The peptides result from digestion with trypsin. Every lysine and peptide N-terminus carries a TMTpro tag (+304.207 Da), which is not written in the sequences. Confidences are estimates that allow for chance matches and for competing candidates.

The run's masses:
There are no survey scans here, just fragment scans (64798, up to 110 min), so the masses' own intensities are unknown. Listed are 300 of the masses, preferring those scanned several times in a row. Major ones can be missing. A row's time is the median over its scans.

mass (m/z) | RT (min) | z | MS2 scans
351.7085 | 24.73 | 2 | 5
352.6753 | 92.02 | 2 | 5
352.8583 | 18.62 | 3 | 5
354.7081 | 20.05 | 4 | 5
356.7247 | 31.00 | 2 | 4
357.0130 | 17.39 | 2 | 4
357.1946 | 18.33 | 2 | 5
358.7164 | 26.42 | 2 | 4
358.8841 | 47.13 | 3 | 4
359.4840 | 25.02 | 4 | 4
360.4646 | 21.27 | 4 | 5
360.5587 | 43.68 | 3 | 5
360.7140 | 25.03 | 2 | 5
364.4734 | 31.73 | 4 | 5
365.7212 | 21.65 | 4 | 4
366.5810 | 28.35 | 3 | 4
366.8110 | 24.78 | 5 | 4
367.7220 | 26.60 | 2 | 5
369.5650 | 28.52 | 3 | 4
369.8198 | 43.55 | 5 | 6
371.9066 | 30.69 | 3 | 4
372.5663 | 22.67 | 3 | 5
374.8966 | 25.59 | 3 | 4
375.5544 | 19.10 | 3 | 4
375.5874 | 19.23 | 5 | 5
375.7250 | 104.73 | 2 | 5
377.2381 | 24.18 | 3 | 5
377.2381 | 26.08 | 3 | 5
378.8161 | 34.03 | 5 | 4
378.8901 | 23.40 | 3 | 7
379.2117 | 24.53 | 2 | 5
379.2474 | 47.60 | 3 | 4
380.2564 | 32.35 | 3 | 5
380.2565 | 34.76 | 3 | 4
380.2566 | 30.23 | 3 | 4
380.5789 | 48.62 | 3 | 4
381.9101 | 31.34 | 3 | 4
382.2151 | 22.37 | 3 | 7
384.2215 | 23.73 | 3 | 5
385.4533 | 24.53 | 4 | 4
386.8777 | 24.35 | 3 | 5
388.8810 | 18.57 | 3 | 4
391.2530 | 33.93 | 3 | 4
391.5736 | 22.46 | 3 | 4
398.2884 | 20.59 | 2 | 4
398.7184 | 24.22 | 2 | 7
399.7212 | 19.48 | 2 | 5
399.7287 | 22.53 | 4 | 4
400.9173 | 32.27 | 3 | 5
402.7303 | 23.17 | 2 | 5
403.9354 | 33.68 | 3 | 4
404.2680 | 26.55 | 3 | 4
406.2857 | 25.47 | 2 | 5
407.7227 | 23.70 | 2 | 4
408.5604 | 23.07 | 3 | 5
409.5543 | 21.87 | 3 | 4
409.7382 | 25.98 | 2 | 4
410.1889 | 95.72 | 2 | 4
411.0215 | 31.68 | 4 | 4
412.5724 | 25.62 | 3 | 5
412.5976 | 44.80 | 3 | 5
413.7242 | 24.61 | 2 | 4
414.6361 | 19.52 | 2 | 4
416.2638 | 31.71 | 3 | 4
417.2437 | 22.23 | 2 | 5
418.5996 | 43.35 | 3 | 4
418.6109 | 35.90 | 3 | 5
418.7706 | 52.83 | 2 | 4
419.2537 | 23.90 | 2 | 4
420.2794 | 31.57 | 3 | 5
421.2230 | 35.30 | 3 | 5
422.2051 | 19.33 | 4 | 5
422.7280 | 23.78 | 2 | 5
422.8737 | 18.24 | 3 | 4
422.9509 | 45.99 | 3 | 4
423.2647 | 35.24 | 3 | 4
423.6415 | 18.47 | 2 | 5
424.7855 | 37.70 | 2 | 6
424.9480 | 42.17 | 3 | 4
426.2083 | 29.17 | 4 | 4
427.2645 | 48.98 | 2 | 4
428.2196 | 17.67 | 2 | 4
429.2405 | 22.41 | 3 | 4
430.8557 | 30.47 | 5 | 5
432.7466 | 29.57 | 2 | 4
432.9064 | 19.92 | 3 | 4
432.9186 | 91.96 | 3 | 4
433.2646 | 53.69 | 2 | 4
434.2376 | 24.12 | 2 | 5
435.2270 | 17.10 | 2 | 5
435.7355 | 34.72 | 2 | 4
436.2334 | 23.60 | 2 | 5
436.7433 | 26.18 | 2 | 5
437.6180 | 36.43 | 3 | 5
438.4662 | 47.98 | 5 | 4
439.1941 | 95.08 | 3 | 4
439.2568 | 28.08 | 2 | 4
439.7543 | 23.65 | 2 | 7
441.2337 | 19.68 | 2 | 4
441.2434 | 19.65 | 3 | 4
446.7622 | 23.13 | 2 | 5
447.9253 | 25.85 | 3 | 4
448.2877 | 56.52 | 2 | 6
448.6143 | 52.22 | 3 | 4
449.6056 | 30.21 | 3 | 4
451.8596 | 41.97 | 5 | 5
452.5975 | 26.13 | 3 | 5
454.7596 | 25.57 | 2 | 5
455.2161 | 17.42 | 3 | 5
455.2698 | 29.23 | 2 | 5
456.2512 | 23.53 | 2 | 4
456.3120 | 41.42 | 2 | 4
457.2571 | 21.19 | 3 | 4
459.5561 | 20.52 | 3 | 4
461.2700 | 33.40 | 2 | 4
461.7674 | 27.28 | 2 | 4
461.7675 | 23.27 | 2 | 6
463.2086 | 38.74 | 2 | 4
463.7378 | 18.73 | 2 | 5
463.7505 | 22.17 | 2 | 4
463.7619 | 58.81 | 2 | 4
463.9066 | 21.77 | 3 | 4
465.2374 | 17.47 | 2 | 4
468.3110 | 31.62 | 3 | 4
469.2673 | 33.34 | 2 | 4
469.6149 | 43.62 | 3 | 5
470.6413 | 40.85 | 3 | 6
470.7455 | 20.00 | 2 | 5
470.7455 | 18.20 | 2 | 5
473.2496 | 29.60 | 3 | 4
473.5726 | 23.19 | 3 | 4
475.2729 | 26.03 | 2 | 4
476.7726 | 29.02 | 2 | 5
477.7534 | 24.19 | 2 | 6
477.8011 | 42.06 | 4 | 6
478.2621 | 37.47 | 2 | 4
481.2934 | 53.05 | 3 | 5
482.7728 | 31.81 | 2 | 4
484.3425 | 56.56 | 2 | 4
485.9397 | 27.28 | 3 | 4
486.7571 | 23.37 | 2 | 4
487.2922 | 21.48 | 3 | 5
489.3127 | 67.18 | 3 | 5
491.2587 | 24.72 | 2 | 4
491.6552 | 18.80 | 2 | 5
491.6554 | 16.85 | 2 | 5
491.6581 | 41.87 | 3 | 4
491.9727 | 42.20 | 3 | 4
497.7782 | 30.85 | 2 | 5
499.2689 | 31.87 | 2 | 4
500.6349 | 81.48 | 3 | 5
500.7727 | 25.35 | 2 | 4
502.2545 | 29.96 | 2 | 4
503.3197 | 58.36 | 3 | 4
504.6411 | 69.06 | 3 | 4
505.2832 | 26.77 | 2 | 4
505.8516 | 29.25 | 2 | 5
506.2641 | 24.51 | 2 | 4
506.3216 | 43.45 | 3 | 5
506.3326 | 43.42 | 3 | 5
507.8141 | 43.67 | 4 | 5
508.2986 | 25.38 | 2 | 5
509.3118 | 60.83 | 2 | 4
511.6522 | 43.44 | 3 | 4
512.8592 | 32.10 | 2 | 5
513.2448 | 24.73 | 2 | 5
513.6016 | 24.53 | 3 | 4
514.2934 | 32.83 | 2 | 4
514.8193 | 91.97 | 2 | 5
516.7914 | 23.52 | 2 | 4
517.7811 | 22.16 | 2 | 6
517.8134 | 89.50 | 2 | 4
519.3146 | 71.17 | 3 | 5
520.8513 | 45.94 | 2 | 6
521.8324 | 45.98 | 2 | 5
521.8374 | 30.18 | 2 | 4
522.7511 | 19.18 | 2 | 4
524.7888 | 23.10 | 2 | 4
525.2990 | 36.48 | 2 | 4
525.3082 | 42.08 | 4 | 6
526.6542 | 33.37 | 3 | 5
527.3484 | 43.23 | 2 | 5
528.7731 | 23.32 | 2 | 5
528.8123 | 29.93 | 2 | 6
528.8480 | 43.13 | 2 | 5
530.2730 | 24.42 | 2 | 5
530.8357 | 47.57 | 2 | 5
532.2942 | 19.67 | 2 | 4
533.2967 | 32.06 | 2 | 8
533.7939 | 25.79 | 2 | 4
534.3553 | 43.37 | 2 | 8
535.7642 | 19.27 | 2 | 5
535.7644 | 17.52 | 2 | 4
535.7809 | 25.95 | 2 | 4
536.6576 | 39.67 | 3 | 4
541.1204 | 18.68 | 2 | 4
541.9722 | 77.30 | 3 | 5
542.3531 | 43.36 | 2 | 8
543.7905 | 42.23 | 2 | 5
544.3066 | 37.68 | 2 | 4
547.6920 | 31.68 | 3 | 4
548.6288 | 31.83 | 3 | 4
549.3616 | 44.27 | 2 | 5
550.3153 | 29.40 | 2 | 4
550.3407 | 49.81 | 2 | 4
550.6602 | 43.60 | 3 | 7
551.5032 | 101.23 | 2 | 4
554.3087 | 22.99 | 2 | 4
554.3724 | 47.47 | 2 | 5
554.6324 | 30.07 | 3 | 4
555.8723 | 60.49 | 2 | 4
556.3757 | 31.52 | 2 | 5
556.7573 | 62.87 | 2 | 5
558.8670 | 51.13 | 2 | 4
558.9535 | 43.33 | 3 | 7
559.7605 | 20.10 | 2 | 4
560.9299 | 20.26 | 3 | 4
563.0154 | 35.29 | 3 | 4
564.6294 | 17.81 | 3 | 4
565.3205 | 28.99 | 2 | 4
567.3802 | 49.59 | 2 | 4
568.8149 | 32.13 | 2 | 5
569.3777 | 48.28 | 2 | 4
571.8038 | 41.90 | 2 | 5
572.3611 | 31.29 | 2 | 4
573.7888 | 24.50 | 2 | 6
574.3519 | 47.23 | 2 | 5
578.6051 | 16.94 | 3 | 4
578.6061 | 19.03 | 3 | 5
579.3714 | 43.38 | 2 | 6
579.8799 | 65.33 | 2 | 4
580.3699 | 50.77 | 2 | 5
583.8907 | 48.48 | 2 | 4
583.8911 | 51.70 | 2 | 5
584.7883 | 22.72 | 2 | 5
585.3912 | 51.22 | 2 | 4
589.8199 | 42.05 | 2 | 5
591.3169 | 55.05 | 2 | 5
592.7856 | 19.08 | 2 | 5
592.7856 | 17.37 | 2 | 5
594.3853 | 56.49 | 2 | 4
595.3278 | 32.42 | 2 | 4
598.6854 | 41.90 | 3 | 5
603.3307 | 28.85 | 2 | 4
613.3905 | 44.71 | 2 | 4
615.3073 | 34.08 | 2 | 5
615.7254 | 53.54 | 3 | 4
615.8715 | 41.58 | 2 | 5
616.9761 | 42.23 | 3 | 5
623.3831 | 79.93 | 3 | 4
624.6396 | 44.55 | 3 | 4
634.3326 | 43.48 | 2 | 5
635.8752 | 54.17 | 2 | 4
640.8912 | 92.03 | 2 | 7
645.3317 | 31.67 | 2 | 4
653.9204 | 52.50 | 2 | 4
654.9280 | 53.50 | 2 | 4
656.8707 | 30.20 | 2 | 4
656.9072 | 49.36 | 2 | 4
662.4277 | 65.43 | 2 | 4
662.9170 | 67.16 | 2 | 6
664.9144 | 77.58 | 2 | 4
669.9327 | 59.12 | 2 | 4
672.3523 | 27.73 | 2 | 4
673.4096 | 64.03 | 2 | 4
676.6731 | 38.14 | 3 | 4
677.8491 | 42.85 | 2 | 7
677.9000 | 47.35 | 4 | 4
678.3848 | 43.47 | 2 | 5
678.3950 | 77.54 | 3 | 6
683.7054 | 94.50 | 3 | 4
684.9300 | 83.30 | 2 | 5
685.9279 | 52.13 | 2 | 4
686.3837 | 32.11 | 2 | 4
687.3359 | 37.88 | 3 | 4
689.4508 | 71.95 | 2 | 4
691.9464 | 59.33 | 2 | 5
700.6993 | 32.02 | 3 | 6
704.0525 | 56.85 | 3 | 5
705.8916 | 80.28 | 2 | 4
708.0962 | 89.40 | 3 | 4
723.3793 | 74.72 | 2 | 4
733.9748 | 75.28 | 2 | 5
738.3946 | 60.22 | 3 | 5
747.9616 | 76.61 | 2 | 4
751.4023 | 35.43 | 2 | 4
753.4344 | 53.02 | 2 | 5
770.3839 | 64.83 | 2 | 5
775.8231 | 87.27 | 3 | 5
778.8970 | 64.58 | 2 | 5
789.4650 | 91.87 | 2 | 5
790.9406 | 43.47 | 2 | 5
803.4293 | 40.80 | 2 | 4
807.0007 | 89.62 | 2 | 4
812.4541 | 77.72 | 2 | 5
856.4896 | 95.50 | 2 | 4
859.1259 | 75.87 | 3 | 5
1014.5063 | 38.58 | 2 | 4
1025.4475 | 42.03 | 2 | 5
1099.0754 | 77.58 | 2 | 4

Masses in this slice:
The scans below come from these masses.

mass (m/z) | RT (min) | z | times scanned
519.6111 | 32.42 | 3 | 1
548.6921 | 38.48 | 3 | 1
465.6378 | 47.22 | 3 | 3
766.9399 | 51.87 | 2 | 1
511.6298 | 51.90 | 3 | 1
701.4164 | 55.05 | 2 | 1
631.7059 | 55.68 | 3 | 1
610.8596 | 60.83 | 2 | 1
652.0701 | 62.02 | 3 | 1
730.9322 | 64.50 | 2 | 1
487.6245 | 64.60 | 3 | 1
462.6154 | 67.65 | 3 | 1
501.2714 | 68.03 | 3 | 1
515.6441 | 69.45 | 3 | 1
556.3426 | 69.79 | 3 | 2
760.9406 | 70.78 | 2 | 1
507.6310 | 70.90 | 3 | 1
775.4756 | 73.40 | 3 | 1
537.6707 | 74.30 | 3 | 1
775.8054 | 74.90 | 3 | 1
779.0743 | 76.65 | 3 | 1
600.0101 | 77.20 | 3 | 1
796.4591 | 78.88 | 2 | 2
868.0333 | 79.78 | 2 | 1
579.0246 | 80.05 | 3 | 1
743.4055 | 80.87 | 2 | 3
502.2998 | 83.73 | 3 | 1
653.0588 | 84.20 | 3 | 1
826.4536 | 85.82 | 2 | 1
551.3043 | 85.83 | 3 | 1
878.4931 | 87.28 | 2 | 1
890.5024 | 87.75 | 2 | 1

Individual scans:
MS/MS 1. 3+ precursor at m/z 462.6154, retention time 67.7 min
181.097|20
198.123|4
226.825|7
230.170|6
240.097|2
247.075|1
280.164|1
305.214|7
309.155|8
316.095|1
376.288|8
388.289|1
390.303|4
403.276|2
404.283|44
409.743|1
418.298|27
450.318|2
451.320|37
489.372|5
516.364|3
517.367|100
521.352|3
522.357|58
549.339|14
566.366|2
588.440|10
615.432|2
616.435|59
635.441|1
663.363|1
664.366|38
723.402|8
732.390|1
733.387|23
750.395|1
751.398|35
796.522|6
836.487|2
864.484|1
Annotation: 451.320 y1+; 522.357 y2+; 635.441 y3+; 418.298 b1+; 549.339 b2+; 664.366 b3+; 751.398 b4+; 864.484 b5+; 733.387 b4-H2O+; 390.303 a1+; 723.402 a4+; 836.487 a5+; 247.075 internal MD; 305.214 intact tag
Candidate: LMDSIAK (firm)

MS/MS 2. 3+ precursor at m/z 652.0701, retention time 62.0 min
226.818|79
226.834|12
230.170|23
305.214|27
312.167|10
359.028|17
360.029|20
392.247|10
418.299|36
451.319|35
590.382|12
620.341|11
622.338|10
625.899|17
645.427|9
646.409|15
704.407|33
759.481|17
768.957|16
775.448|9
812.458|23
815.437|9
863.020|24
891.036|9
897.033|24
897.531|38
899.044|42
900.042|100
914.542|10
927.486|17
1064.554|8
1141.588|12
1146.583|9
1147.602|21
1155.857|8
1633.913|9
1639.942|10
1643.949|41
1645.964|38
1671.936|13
Annotation: 704.407 y6+; 775.448 y7+; 768.957 y11++; 418.299 b1+; 646.409 b3+; 590.382 b5++; 625.899 b6++; 759.481 b9++; 305.214 intact tag
Candidate: IVETKAPGIVYR (good)

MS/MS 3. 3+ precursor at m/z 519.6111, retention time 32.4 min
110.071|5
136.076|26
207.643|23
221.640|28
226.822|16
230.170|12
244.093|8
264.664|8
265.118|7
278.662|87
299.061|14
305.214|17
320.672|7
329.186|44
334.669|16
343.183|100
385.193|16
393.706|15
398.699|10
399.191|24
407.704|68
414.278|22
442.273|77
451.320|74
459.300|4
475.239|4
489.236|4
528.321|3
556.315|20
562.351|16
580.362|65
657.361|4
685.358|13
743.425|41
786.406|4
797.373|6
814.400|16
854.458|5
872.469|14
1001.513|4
Annotation: 451.320 y1+; 580.362 y2+; 743.425 y3+; 872.469 y4+; 1001.513 y5+; 442.273 b1+; 221.640 b1++; 556.315 b2+; 278.662 b2++; 685.358 b3+; 343.183 b3++; 814.400 b4+; 407.704 b4++; 489.236 b5++; 562.351 y2-H2O+; 854.458 y4-H2O+; 334.669 b3-NH3++; 797.373 b4-NH3+; 398.699 b4-H2O++; 399.191 b4-NH3++; 414.278 a1+; 528.321 a2+; 657.361 a3+; 786.406 a4+; 244.093 internal NE; 110.071 imm H; 136.076 imm Y; 305.214 intact tag
Candidate: HNEEYEK (firm)

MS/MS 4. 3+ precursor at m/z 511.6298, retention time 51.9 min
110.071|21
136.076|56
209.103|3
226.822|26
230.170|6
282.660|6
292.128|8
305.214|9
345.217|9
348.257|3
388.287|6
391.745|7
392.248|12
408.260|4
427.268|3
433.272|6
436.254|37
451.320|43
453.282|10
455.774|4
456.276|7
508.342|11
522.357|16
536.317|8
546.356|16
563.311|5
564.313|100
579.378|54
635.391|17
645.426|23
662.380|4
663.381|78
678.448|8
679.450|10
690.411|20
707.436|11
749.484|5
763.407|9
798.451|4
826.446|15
Annotation: 451.320 y1+; 522.357 y2+; 579.378 y3+; 707.436 y4+; 436.254 b1+; 564.313 b2+; 663.381 b3+; 826.446 b4+; 690.411 y4-NH3+; 408.260 a1+; 536.317 a2+; 635.391 a3+; 798.451 a4+; 292.128 internal YQ; 136.076 imm Y; 305.214 intact tag
Candidate: MQVYQGAK (firm)
Looks chimeric with: AGIVHAGIGK/3 at m/z 510.99, with 433.272 b2+; 508.342 y2+; 546.356 b3+; 645.426 b4+; 678.448 y4+; 749.484 y5+

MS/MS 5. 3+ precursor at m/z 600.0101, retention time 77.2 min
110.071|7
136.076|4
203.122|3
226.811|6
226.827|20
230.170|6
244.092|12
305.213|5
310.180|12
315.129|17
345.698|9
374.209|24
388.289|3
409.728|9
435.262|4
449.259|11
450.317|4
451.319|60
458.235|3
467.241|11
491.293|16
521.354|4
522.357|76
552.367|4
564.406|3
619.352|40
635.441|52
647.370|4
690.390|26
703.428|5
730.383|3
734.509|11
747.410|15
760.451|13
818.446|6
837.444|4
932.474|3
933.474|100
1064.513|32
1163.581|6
Annotation: 451.319 y1+; 522.357 y2+; 635.441 y3+; 734.509 y4+; 491.293 b1+; 619.352 b2+; 690.390 b3+; 747.410 b4+; 818.446 b5+; 933.474 b6+; 1064.513 b7+; 1163.581 b8+; 730.383 b4-NH3+; 244.092 internal GAD; 315.129 internal AGAD; 305.213 intact tag
Candidate: WQAGADMVLAK (firm)

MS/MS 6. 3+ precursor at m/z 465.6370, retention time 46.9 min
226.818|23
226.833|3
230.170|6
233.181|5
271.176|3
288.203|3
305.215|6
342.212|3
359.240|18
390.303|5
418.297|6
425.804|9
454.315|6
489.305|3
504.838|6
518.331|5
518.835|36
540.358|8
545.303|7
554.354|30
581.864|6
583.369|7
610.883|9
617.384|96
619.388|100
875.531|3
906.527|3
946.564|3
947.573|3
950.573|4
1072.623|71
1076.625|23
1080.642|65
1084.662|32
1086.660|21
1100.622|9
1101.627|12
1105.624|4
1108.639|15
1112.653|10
Annotation: 288.203 y2+; 359.240 y3+; 545.303 y5+; 489.305 y6++; 418.297 b1+; 425.804 b2++; 454.315 b3++; 518.835 b4++; 554.354 b5++; 271.176 y2-NH3+; 342.212 y3-NH3+; 390.303 a1+; 305.215 intact tag
Candidate: LKGEALR (firm)

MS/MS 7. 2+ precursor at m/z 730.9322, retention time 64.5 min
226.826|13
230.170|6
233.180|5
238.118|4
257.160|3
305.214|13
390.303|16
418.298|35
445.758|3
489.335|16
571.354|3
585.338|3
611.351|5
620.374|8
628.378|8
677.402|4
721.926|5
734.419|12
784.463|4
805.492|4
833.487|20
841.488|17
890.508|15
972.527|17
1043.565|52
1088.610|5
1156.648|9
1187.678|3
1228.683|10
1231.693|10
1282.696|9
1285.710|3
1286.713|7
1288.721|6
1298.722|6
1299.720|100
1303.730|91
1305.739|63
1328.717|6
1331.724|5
Annotation: 571.354 y5+; 628.378 y6+; 784.463 y8+; 841.488 y9+; 972.527 y10+; 1043.565 y11+; 418.298 b1+; 489.335 b2+; 620.374 b3+; 677.402 b4+; 734.419 b5+; 833.487 b6+; 890.508 b7+; 1088.610 b9+; 1187.678 b10+; 257.160 y2-NH3+; 611.351 y6-NH3+; 390.303 a1+; 805.492 a6+; 721.926 p-H2O++; 305.214 intact tag
Candidate: IAMGGVGPTVVR (firm)

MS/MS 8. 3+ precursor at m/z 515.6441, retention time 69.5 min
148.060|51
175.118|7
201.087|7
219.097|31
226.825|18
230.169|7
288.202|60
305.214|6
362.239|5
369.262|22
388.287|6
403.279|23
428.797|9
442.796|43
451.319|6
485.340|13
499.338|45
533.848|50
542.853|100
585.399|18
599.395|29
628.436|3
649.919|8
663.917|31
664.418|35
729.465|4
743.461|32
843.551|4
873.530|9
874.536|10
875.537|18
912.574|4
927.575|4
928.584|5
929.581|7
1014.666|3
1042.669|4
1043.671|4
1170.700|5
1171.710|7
Annotation: 148.060 y1+; 219.097 y2+; 369.262 b1++; 442.796 b2++; 499.338 b3++; 542.853 b4++; 599.395 b5++; 663.917 b6++; 201.087 y2-H2O+; 533.848 b4-H2O++; 305.214 intact tag; 664.418 b6++ isotope
Candidate: KFISIEAE (firm)

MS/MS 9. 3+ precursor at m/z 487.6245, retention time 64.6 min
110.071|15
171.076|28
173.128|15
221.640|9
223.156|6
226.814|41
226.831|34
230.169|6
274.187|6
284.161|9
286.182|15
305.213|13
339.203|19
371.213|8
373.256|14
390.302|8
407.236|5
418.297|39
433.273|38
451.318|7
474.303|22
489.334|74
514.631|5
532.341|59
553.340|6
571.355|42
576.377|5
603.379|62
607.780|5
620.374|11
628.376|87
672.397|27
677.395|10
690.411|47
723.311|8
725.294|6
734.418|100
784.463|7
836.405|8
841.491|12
The same neutral mass as scan 7, at another charge and at about the same time. The peaks in common include that scan's b2+, b3+, b4+, b5+, y5+, y6+, y8+ and y9+.
Annotation: 274.187 y2+; 373.256 y3+; 474.303 y4+; 571.355 y5+; 286.182 y5++; 628.376 y6+; 784.463 y8+; 841.491 y9+; 418.297 b1+; 489.334 b2+; 620.374 b3+; 677.395 b4+; 734.418 b5+; 553.340 y5-H2O+; 390.302 a1+; 305.213 intact tag
Candidate: IAMGGVGPTVVR (firm)

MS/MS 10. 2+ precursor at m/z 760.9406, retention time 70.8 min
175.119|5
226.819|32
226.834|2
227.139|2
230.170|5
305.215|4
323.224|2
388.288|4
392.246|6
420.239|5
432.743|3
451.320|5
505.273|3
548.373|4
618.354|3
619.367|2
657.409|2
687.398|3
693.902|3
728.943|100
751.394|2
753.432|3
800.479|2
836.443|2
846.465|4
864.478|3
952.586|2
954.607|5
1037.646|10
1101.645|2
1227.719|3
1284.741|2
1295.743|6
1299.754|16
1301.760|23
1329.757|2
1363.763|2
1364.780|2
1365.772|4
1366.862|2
Annotation: 175.119 y1+; 657.409 y6+; 954.607 y9+; 1101.645 y10+; 420.239 b1+; 751.394 b4+; 864.478 b5+; 1037.646 y10-CH4SO+; 687.398 b4-CH4SO+; 800.479 b5-CH4SO+; 846.465 b5-H2O+; 1329.757 b10-NH3+; 392.246 a1+; 728.943 p-CH4SO++; 305.215 intact tag
Candidate: DM[Oxidation]ALIGQALIR (good)

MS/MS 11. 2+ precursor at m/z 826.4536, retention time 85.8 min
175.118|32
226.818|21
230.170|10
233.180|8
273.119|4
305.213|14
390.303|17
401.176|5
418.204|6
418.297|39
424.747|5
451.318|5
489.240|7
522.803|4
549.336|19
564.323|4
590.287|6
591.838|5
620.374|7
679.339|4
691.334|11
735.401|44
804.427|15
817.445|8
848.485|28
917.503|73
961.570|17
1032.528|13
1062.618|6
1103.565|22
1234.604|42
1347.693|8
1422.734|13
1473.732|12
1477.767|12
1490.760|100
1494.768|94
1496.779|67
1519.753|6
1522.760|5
Annotation: 175.118 y1+; 418.204 y4+; 489.240 y5+; 590.287 y6+; 691.334 y7+; 917.503 y9+; 1032.528 y10+; 1103.565 y11+; 1234.604 y12+; 418.297 b1+; 549.336 b2+; 620.374 b3+; 735.401 b4+; 848.485 b5+; 961.570 b6+; 1062.618 b7+; 273.119 y2-NH3+; 401.176 y4-NH3+; 390.303 a1+; 817.445 p-H2O++; 305.213 intact tag
Candidate: LMADLLTTAGADR (tentative); else LMADLITTAGADR (tentative)

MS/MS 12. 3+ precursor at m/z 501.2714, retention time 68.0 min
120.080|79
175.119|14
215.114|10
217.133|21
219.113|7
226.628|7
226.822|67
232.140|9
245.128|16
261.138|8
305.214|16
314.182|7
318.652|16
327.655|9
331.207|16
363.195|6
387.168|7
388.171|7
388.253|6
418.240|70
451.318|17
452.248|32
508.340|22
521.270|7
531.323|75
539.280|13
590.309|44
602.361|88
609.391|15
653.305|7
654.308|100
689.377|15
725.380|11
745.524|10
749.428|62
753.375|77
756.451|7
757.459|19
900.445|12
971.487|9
Annotation: 175.119 y1+; 232.140 y2+; 331.207 y3+; 418.240 y4+; 531.323 y5+; 602.361 y6+; 749.428 y7+; 452.248 b1+; 539.280 b2+; 654.308 b3+; 753.375 b4+; 900.445 b5+; 971.487 b6+; 215.114 y2-NH3+; 314.182 y3-NH3+; 521.270 b2-H2O+; 590.309 b3-CH4SO+; 689.377 b4-CH4SO+; 725.380 a4+; 219.113 internal FA; 120.080 imm F; 305.214 intact tag
Candidate: M[Oxidation]SDVFALSVGR (firm)

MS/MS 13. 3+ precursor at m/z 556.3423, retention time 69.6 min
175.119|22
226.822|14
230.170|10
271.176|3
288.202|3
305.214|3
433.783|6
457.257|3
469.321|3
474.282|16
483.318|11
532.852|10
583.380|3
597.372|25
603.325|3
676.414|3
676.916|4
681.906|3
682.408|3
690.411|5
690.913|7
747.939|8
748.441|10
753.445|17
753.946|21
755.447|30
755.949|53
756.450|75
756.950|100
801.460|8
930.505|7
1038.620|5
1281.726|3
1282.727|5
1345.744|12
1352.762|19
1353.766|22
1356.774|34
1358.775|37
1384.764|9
Annotation: 175.119 y1+; 288.202 y2+; 474.282 y3+; 603.325 y4+; 801.460 y6+; 930.505 y7+; 433.783 b2++; 483.318 b3++; 532.852 b4++; 597.372 b5++; 690.411 b6++; 271.176 y2-NH3+; 457.257 y3-NH3+; 305.214 intact tag; 690.913 b6++ isotope
Candidate: KEVVEWLR (firm)

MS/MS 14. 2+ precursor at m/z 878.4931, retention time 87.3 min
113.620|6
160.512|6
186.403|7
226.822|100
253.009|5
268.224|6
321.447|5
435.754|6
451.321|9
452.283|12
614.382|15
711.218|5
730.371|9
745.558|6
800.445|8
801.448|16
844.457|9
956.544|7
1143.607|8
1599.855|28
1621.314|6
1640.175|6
Annotation: 451.321 y1+; 614.382 y2+; 800.445 y4+; 452.283 b1+; 730.371 b3+; 956.544 b5+
Candidate: FYDLIADYK (firm)

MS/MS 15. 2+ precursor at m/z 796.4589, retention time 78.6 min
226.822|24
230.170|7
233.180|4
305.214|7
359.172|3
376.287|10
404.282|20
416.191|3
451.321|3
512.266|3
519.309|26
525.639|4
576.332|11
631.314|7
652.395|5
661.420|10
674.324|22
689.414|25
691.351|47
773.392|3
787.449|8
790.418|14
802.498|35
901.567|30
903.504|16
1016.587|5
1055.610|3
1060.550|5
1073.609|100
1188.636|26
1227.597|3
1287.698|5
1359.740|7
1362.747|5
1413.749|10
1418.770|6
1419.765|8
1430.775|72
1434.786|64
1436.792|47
Annotation: 691.351 y7+; 790.418 y8+; 903.504 y9+; 1016.587 y10+; 1073.609 y11+; 1188.636 y12+; 404.282 b1+; 519.309 b2+; 576.332 b3+; 689.414 b4+; 802.498 b5+; 901.567 b6+; 674.324 y7-NH3+; 773.392 y8-NH3+; 376.287 a1+; 661.420 a4+; 787.449 p-H2O++; 359.172 internal PGGF; 416.191 internal PGGFG; 305.214 intact tag
Candidate: VDGILVPGGFGTR (firm)

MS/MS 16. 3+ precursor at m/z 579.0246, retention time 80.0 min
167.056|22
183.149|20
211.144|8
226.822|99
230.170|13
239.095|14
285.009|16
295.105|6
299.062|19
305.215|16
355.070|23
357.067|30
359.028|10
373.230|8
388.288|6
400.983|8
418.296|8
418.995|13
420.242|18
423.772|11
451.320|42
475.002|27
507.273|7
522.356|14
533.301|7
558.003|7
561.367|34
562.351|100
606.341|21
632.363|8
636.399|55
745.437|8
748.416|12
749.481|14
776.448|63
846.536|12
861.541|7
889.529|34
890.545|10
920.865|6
Annotation: 451.320 y1+; 522.356 y2+; 636.399 y4+; 749.481 y5+; 846.536 y6+; 423.772 y6++; 420.242 b1+; 507.273 b2+; 606.341 b3+; 776.448 b5+; 889.529 b6+; 561.367 y3-H2O+; 562.351 y3-NH3+; 861.541 a6+; 183.149 internal LP-CO; 211.144 internal LP; 305.215 intact tag
Candidate: N[Deamidated]SVLGLPLGGAK (firm)

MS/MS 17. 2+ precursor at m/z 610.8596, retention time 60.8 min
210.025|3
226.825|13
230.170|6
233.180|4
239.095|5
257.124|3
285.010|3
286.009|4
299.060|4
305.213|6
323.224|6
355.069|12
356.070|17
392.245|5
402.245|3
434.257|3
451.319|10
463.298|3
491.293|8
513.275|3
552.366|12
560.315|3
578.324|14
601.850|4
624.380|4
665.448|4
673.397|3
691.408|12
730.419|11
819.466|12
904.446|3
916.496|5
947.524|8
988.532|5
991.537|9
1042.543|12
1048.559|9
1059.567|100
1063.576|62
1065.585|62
Annotation: 402.245 y3+; 730.419 y6+; 491.293 b1+; 578.324 b2+; 691.408 b3+; 819.466 b4+; 947.524 b5+; 513.275 y4-NH3+; 560.315 b2-H2O+; 673.397 b3-H2O+; 463.298 a1+; 601.850 p-H2O++; 305.213 intact tag
Candidate: WSLQQVR (firm)

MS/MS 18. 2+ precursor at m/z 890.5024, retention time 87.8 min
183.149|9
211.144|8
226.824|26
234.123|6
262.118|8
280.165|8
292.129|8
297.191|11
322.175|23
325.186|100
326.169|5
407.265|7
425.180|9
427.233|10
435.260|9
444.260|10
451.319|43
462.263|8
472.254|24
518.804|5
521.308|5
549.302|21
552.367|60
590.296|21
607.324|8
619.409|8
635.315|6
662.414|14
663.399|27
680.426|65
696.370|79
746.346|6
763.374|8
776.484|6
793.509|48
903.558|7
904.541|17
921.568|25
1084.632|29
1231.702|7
Annotation: none made
Candidate: no reliable match

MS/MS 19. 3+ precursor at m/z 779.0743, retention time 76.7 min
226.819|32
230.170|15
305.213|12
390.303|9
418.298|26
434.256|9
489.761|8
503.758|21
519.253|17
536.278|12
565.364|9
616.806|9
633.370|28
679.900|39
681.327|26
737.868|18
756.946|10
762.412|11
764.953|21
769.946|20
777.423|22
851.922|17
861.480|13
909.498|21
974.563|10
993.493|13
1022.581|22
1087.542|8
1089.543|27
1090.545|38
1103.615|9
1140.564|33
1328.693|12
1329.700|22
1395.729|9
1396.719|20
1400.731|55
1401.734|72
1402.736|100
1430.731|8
Annotation: 633.370 y5+; 762.412 y6+; 861.480 y7+; 974.563 y8+; 1103.615 y9+; 1329.700 y11+; 434.256 b1+; 503.758 b6++; 616.806 b8++; 681.327 b9++; 737.868 b10++; 851.922 b12++; 305.213 intact tag
Candidate: ERESAEPEELVEPFLTR (good)

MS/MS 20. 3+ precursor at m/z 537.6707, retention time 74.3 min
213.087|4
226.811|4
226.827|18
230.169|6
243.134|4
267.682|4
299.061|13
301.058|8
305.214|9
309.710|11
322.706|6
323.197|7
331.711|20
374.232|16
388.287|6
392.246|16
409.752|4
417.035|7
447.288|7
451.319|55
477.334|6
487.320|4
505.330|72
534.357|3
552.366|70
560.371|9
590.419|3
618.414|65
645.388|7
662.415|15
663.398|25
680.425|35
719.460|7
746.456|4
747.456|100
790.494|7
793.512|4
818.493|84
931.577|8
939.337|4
Annotation: 451.319 y1+; 552.366 y2+; 680.425 y3+; 793.512 y4+; 392.246 b1+; 505.330 b2+; 618.414 b3+; 747.456 b4+; 818.493 b5+; 931.577 b6+; 534.357 y2-H2O+; 267.682 y2-H2O++; 662.415 y3-H2O+; 663.398 y3-NH3+; 331.711 y3-H2O++; 487.320 b2-H2O+; 477.334 a2+; 590.419 a3+; 719.460 a4+; 790.494 a5+; 243.134 internal IE; 305.214 intact tag
Candidate: SIIEAIQTK (firm)

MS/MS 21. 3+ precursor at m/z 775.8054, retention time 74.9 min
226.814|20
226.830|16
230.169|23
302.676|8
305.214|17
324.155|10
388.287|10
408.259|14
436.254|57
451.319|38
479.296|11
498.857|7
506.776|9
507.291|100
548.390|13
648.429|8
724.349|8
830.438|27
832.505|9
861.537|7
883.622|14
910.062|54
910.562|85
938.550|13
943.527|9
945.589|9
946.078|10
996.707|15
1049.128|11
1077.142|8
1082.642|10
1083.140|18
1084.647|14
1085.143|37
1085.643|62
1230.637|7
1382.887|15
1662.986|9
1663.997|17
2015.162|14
Annotation: 451.319 y1+; 883.622 y2+; 996.707 y3+; 498.857 y3++; 548.390 y4++; 648.429 y6++; 1382.887 y7+; 861.537 y10++; 910.062 y11++; 945.589 y12++; 436.254 b1+; 507.291 b2+; 830.438 b5+; 943.527 b6+; 1230.637 b9+; 408.259 a1+; 479.296 a2+; 324.155 internal PPQ[Deamidated]; 305.214 intact tag; 910.562 y11++ isotope
Candidate: MAPPQ[Deamidated]ISAEVLKK (good)

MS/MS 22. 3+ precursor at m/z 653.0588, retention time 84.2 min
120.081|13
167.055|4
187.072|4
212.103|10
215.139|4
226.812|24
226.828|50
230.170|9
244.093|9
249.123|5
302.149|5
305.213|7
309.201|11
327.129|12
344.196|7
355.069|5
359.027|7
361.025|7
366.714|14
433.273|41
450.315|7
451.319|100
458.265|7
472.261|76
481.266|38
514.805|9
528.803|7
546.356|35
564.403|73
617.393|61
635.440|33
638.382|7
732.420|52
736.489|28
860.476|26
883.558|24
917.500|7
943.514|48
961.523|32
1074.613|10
Annotation: 451.319 y1+; 564.403 y2+; 635.440 y3+; 736.489 y4+; 883.558 y5+; 433.273 b1+; 546.356 b2+; 617.393 b3+; 732.420 b4+; 860.476 b5+; 961.523 b6+; 1074.613 b7+; 943.514 b6-H2O+; 187.072 internal AD; 215.139 internal TI; 244.093 internal DQ; 249.123 internal FT; 120.081 imm F; 305.213 intact tag
Candidate: QLADQTIFTALK (firm)

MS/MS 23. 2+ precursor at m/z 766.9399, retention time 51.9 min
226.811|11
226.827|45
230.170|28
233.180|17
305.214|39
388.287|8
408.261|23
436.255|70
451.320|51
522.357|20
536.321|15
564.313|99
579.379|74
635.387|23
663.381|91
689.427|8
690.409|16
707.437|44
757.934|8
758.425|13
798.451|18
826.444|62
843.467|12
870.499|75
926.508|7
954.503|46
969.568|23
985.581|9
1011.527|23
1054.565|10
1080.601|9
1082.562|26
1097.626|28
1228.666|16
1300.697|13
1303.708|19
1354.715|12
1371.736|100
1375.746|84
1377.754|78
Same neutral mass as scan 4, at another charge and at about the same time. Shared peaks include scan 4's b1+, b2+, b3+, b4+, y1+, y2+, y3+ and y4+.
Annotation: 451.320 y1+; 522.357 y2+; 579.379 y3+; 707.437 y4+; 870.499 y5+; 969.568 y6+; 1097.626 y7+; 436.255 b1+; 564.313 b2+; 663.381 b3+; 826.444 b4+; 954.503 b5+; 1011.527 b6+; 1082.562 b7+; 689.427 y4-H2O+; 690.409 y4-NH3+; 1080.601 y7-NH3+; 408.261 a1+; 536.321 a2+; 635.387 a3+; 798.451 a4+; 926.508 a5+; 1054.565 a7+; 757.934 p-H2O++; 758.425 p-NH3++; 305.214 intact tag
Candidate: MQVYQGAK (firm)

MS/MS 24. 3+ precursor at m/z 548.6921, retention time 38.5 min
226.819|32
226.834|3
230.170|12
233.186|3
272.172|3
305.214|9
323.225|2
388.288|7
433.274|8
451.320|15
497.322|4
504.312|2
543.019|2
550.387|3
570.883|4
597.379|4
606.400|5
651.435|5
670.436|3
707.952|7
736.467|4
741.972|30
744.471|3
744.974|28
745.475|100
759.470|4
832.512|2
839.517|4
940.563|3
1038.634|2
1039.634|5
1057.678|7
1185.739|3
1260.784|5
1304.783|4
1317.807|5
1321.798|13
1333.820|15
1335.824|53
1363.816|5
Annotation: 451.320 y1+; 550.387 y2+; 651.435 y3+; 570.883 y5++; 606.400 y6++; 433.274 b1+; 504.312 b2+; 497.322 b4++; 597.379 b6++; 543.019 p-NH3+++; 305.214 intact tag
Candidate: QAGKTVK (good)

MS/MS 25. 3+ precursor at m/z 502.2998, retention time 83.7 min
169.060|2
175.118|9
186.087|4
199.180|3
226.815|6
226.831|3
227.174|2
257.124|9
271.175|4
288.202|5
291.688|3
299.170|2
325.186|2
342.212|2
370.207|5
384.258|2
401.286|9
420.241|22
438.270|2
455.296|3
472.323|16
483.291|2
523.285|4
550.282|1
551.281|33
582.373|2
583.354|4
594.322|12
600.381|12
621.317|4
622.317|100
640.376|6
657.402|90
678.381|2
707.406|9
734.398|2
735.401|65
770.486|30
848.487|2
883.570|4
Relative to scan 10, the neutral mass is about 15.99 Da lighter. The peaks in common include that scan's b1+, y1+ and y6+. Shifted by that mass: scan 10's b4+ to 735.401, b5+ to 848.487.
Annotation: 175.118 y1+; 288.202 y2+; 401.286 y3+; 472.323 y4+; 600.381 y5+; 657.402 y6+; 770.486 y7+; 883.570 y8+; 420.241 b1+; 551.281 b2+; 622.317 b3+; 735.401 b4+; 848.487 b5+; 271.175 y2-NH3+; 384.258 y3-NH3+; 455.296 y4-NH3+; 583.354 y5-NH3+; 640.376 y6-NH3+; 523.285 a2+; 594.322 a3+; 707.406 a4+; 186.087 internal GQ; 199.180 internal LI-CO; 227.174 internal LI; 257.124 internal GQA; 299.170 internal IGQ; 370.207 internal IGQA
Candidate: DMALIGQALIR (firm)

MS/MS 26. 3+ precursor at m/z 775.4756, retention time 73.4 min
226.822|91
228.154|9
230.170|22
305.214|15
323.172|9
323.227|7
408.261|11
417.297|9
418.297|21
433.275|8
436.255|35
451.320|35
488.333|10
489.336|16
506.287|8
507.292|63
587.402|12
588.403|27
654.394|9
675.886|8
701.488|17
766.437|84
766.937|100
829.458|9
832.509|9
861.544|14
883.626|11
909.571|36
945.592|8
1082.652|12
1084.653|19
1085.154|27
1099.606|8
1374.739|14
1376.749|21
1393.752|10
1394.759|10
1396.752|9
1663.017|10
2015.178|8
Relative to scan 21, this peptide measures about 0.99 Da lighter. Recurring here: scan 21's b1+, b2+, y1+ and y2+. Moved by the same mass, divided by the ion's charge: scan 21's b5+ to 829.458, y11++ to 909.571.
Annotation: 451.320 y1+; 883.626 y2+; 909.571 y11++; 436.255 b1+; 507.292 b2+; 829.458 b5+; 408.261 a1+; 323.172 internal PPQ; 305.214 intact tag
Candidate: MAPPQISAEVLKK (good)

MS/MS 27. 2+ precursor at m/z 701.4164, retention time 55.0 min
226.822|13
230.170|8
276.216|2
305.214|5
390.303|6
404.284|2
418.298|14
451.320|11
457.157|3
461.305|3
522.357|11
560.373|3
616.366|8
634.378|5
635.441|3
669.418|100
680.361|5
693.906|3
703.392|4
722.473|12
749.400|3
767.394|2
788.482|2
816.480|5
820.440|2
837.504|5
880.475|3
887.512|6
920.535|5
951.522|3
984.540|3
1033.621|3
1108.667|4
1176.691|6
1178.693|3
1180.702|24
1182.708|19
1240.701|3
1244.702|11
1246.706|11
Relative to scan 1, this peptide measures about 15.99 Da heavier. The peaks in common include that scan's b1+, y1+, y2+ and y3+. Shifted by that mass: that scan's b3+ to 680.361, b4+ to 767.394, b5+ to 880.475.
Annotation: 451.320 y1+; 522.357 y2+; 635.441 y3+; 722.473 y4+; 837.504 y5+; 984.540 y6+; 418.298 b1+; 680.361 b3+; 767.394 b4+; 880.475 b5+; 951.522 b6+; 920.535 y6-CH4SO+; 616.366 b3-CH4SO+; 703.392 b4-CH4SO+; 816.480 b5-CH4SO+; 887.512 b6-CH4SO+; 390.303 a1+; 669.418 p-CH4SO++; 305.214 intact tag
Candidate: LM[Oxidation]DSIAK (firm)

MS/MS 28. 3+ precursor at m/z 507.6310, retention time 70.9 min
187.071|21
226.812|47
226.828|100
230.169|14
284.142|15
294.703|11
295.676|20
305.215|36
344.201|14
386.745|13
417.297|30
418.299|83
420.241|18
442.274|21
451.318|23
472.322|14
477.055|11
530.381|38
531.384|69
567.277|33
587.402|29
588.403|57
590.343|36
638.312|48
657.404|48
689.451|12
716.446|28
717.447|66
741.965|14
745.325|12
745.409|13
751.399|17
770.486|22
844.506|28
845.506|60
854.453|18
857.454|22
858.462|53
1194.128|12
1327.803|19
The same neutral mass as scan 10, at another charge and at about the same time. Recurring here: scan 10's b1+, b4+ and y6+.
Annotation: 472.322 y4+; 657.404 y6+; 770.486 y7+; 420.241 b1+; 567.277 b2+; 638.312 b3+; 751.399 b4+; 305.215 intact tag
Candidate: DM[Oxidation]ALIGQALIR (firm)

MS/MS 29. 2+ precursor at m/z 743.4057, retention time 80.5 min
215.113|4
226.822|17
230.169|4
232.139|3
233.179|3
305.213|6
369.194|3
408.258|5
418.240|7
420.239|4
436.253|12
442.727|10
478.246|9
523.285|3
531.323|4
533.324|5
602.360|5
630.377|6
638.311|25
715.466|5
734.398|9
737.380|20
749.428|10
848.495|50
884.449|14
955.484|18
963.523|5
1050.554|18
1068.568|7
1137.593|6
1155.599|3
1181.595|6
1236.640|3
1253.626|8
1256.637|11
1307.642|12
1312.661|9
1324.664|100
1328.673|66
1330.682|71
Compared with scan 12, the neutral mass is about 16.00 Da lighter. The peaks in common include that scan's y2+, y4+, y5+, y6+ and y7+. Shifted by that mass: that scan's b1+ to 436.253, b2+ to 523.285, b3+ to 638.311, b4+ to 737.380, b5+ to 884.449.
Annotation: 232.139 y2+; 418.240 y4+; 531.323 y5+; 602.360 y6+; 749.428 y7+; 848.495 y8+; 963.523 y9+; 1050.554 y10+; 436.253 b1+; 523.285 b2+; 638.311 b3+; 737.380 b4+; 884.449 b5+; 955.484 b6+; 1068.568 b7+; 1155.599 b8+; 215.113 y2-NH3+; 1137.593 b8-H2O+; 408.258 a1+; 734.398 p-H2O++; 305.213 intact tag
Candidate: MSDVFALSVGR (firm)

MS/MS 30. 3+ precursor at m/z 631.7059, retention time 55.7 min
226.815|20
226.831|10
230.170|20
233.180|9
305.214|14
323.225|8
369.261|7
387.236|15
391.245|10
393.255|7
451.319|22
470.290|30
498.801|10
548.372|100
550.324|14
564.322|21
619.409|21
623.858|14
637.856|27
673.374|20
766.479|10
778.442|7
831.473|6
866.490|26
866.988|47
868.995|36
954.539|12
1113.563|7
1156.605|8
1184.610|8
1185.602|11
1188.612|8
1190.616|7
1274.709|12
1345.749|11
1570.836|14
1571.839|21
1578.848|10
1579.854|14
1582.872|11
Annotation: 451.319 y1+; 548.372 y2+; 619.409 y3+; 766.479 y4+; 954.539 y6+; 1156.605 y8+; 369.261 b1++; 470.290 b3++; 498.801 b4++; 564.322 b5++; 1274.709 b6+; 637.856 b6++; 1345.749 b7+; 673.374 b7++; 305.214 intact tag
Candidate: KSDGMFAPK (firm)

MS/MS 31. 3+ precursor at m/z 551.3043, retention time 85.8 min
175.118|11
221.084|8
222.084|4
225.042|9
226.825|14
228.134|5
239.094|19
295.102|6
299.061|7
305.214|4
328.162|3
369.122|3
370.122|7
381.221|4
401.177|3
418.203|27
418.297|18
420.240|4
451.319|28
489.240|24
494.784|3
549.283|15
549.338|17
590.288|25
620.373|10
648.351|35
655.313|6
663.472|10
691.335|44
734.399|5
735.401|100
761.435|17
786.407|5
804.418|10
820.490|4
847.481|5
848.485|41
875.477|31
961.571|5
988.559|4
Annotation: 175.118 y1+; 418.203 y4+; 489.240 y5+; 590.288 y6+; 691.335 y7+; 804.418 y8+; 418.297 b1+; 549.338 b2+; 620.373 b3+; 735.401 b4+; 848.485 b5+; 961.571 b6+; 401.177 y4-NH3+; 786.407 y8-H2O+; 820.490 a5+; 305.214 intact tag
Candidate: LMADLLTTAGADR (tentative); else LMADLITTAGADR (tentative)

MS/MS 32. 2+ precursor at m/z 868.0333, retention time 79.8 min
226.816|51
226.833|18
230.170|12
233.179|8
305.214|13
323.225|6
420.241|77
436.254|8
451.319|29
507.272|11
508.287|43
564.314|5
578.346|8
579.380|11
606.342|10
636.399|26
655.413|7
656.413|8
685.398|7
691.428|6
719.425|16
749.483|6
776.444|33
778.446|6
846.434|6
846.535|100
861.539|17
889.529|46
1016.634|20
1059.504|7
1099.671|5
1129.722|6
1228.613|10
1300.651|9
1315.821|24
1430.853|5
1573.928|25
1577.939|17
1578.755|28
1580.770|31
The same neutral mass as scan 16, in a different charge state and at about the same time. Shared peaks include that scan's b2+, b3+, b5+, b6+, y1+, y4+, y5+ and y6+.
Annotation: 451.319 y1+; 579.380 y3+; 636.399 y4+; 749.483 y5+; 846.535 y6+; 1016.634 y8+; 1129.722 y9+; 1315.821 y11+; 420.241 b1+; 507.272 b2+; 606.342 b3+; 719.425 b4+; 776.444 b5+; 889.529 b6+; 1099.671 b8+; 578.346 a3+; 691.428 a4+; 861.539 a6+; 305.214 intact tag
Candidate: N[Deamidated]SVLGLPLGGAK (firm)

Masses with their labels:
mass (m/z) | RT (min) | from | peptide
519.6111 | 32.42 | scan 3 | HNEEYEK
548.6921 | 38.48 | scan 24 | QAGKTVK
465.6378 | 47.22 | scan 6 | LKGEALR
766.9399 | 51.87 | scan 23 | MQVYQGAK
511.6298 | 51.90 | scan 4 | MQVYQGAK
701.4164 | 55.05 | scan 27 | LM[Oxidation]DSIAK
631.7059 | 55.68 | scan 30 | KSDGMFAPK
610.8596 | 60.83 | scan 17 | WSLQQVR
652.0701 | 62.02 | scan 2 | IVETKAPGIVYR
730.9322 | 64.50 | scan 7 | IAMGGVGPTVVR
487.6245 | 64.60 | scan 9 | IAMGGVGPTVVR
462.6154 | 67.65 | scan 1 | LMDSIAK
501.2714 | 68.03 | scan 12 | M[Oxidation]SDVFALSVGR
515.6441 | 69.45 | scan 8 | KFISIEAE
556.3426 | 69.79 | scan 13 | KEVVEWLR
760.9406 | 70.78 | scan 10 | DM[Oxidation]ALIGQALIR
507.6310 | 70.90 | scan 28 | DM[Oxidation]ALIGQALIR
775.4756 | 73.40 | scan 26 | MAPPQISAEVLKK
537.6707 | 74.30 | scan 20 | SIIEAIQTK
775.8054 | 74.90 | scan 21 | MAPPQ[Deamidated]ISAEVLKK
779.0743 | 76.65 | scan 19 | ERESAEPEELVEPFLTR
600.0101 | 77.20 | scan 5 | WQAGADMVLAK
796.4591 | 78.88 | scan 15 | VDGILVPGGFGTR
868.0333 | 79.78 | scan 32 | N[Deamidated]SVLGLPLGGAK
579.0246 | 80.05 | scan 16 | N[Deamidated]SVLGLPLGGAK
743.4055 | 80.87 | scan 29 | MSDVFALSVGR
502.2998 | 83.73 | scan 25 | DMALIGQALIR
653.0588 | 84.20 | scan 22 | QLADQTIFTALK
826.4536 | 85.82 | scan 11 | LMADLLTTAGADR (I or L uncertain)
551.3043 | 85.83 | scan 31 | LMADLLTTAGADR (I or L uncertain)
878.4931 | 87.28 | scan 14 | FYDLIADYK
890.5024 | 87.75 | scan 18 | unlabelled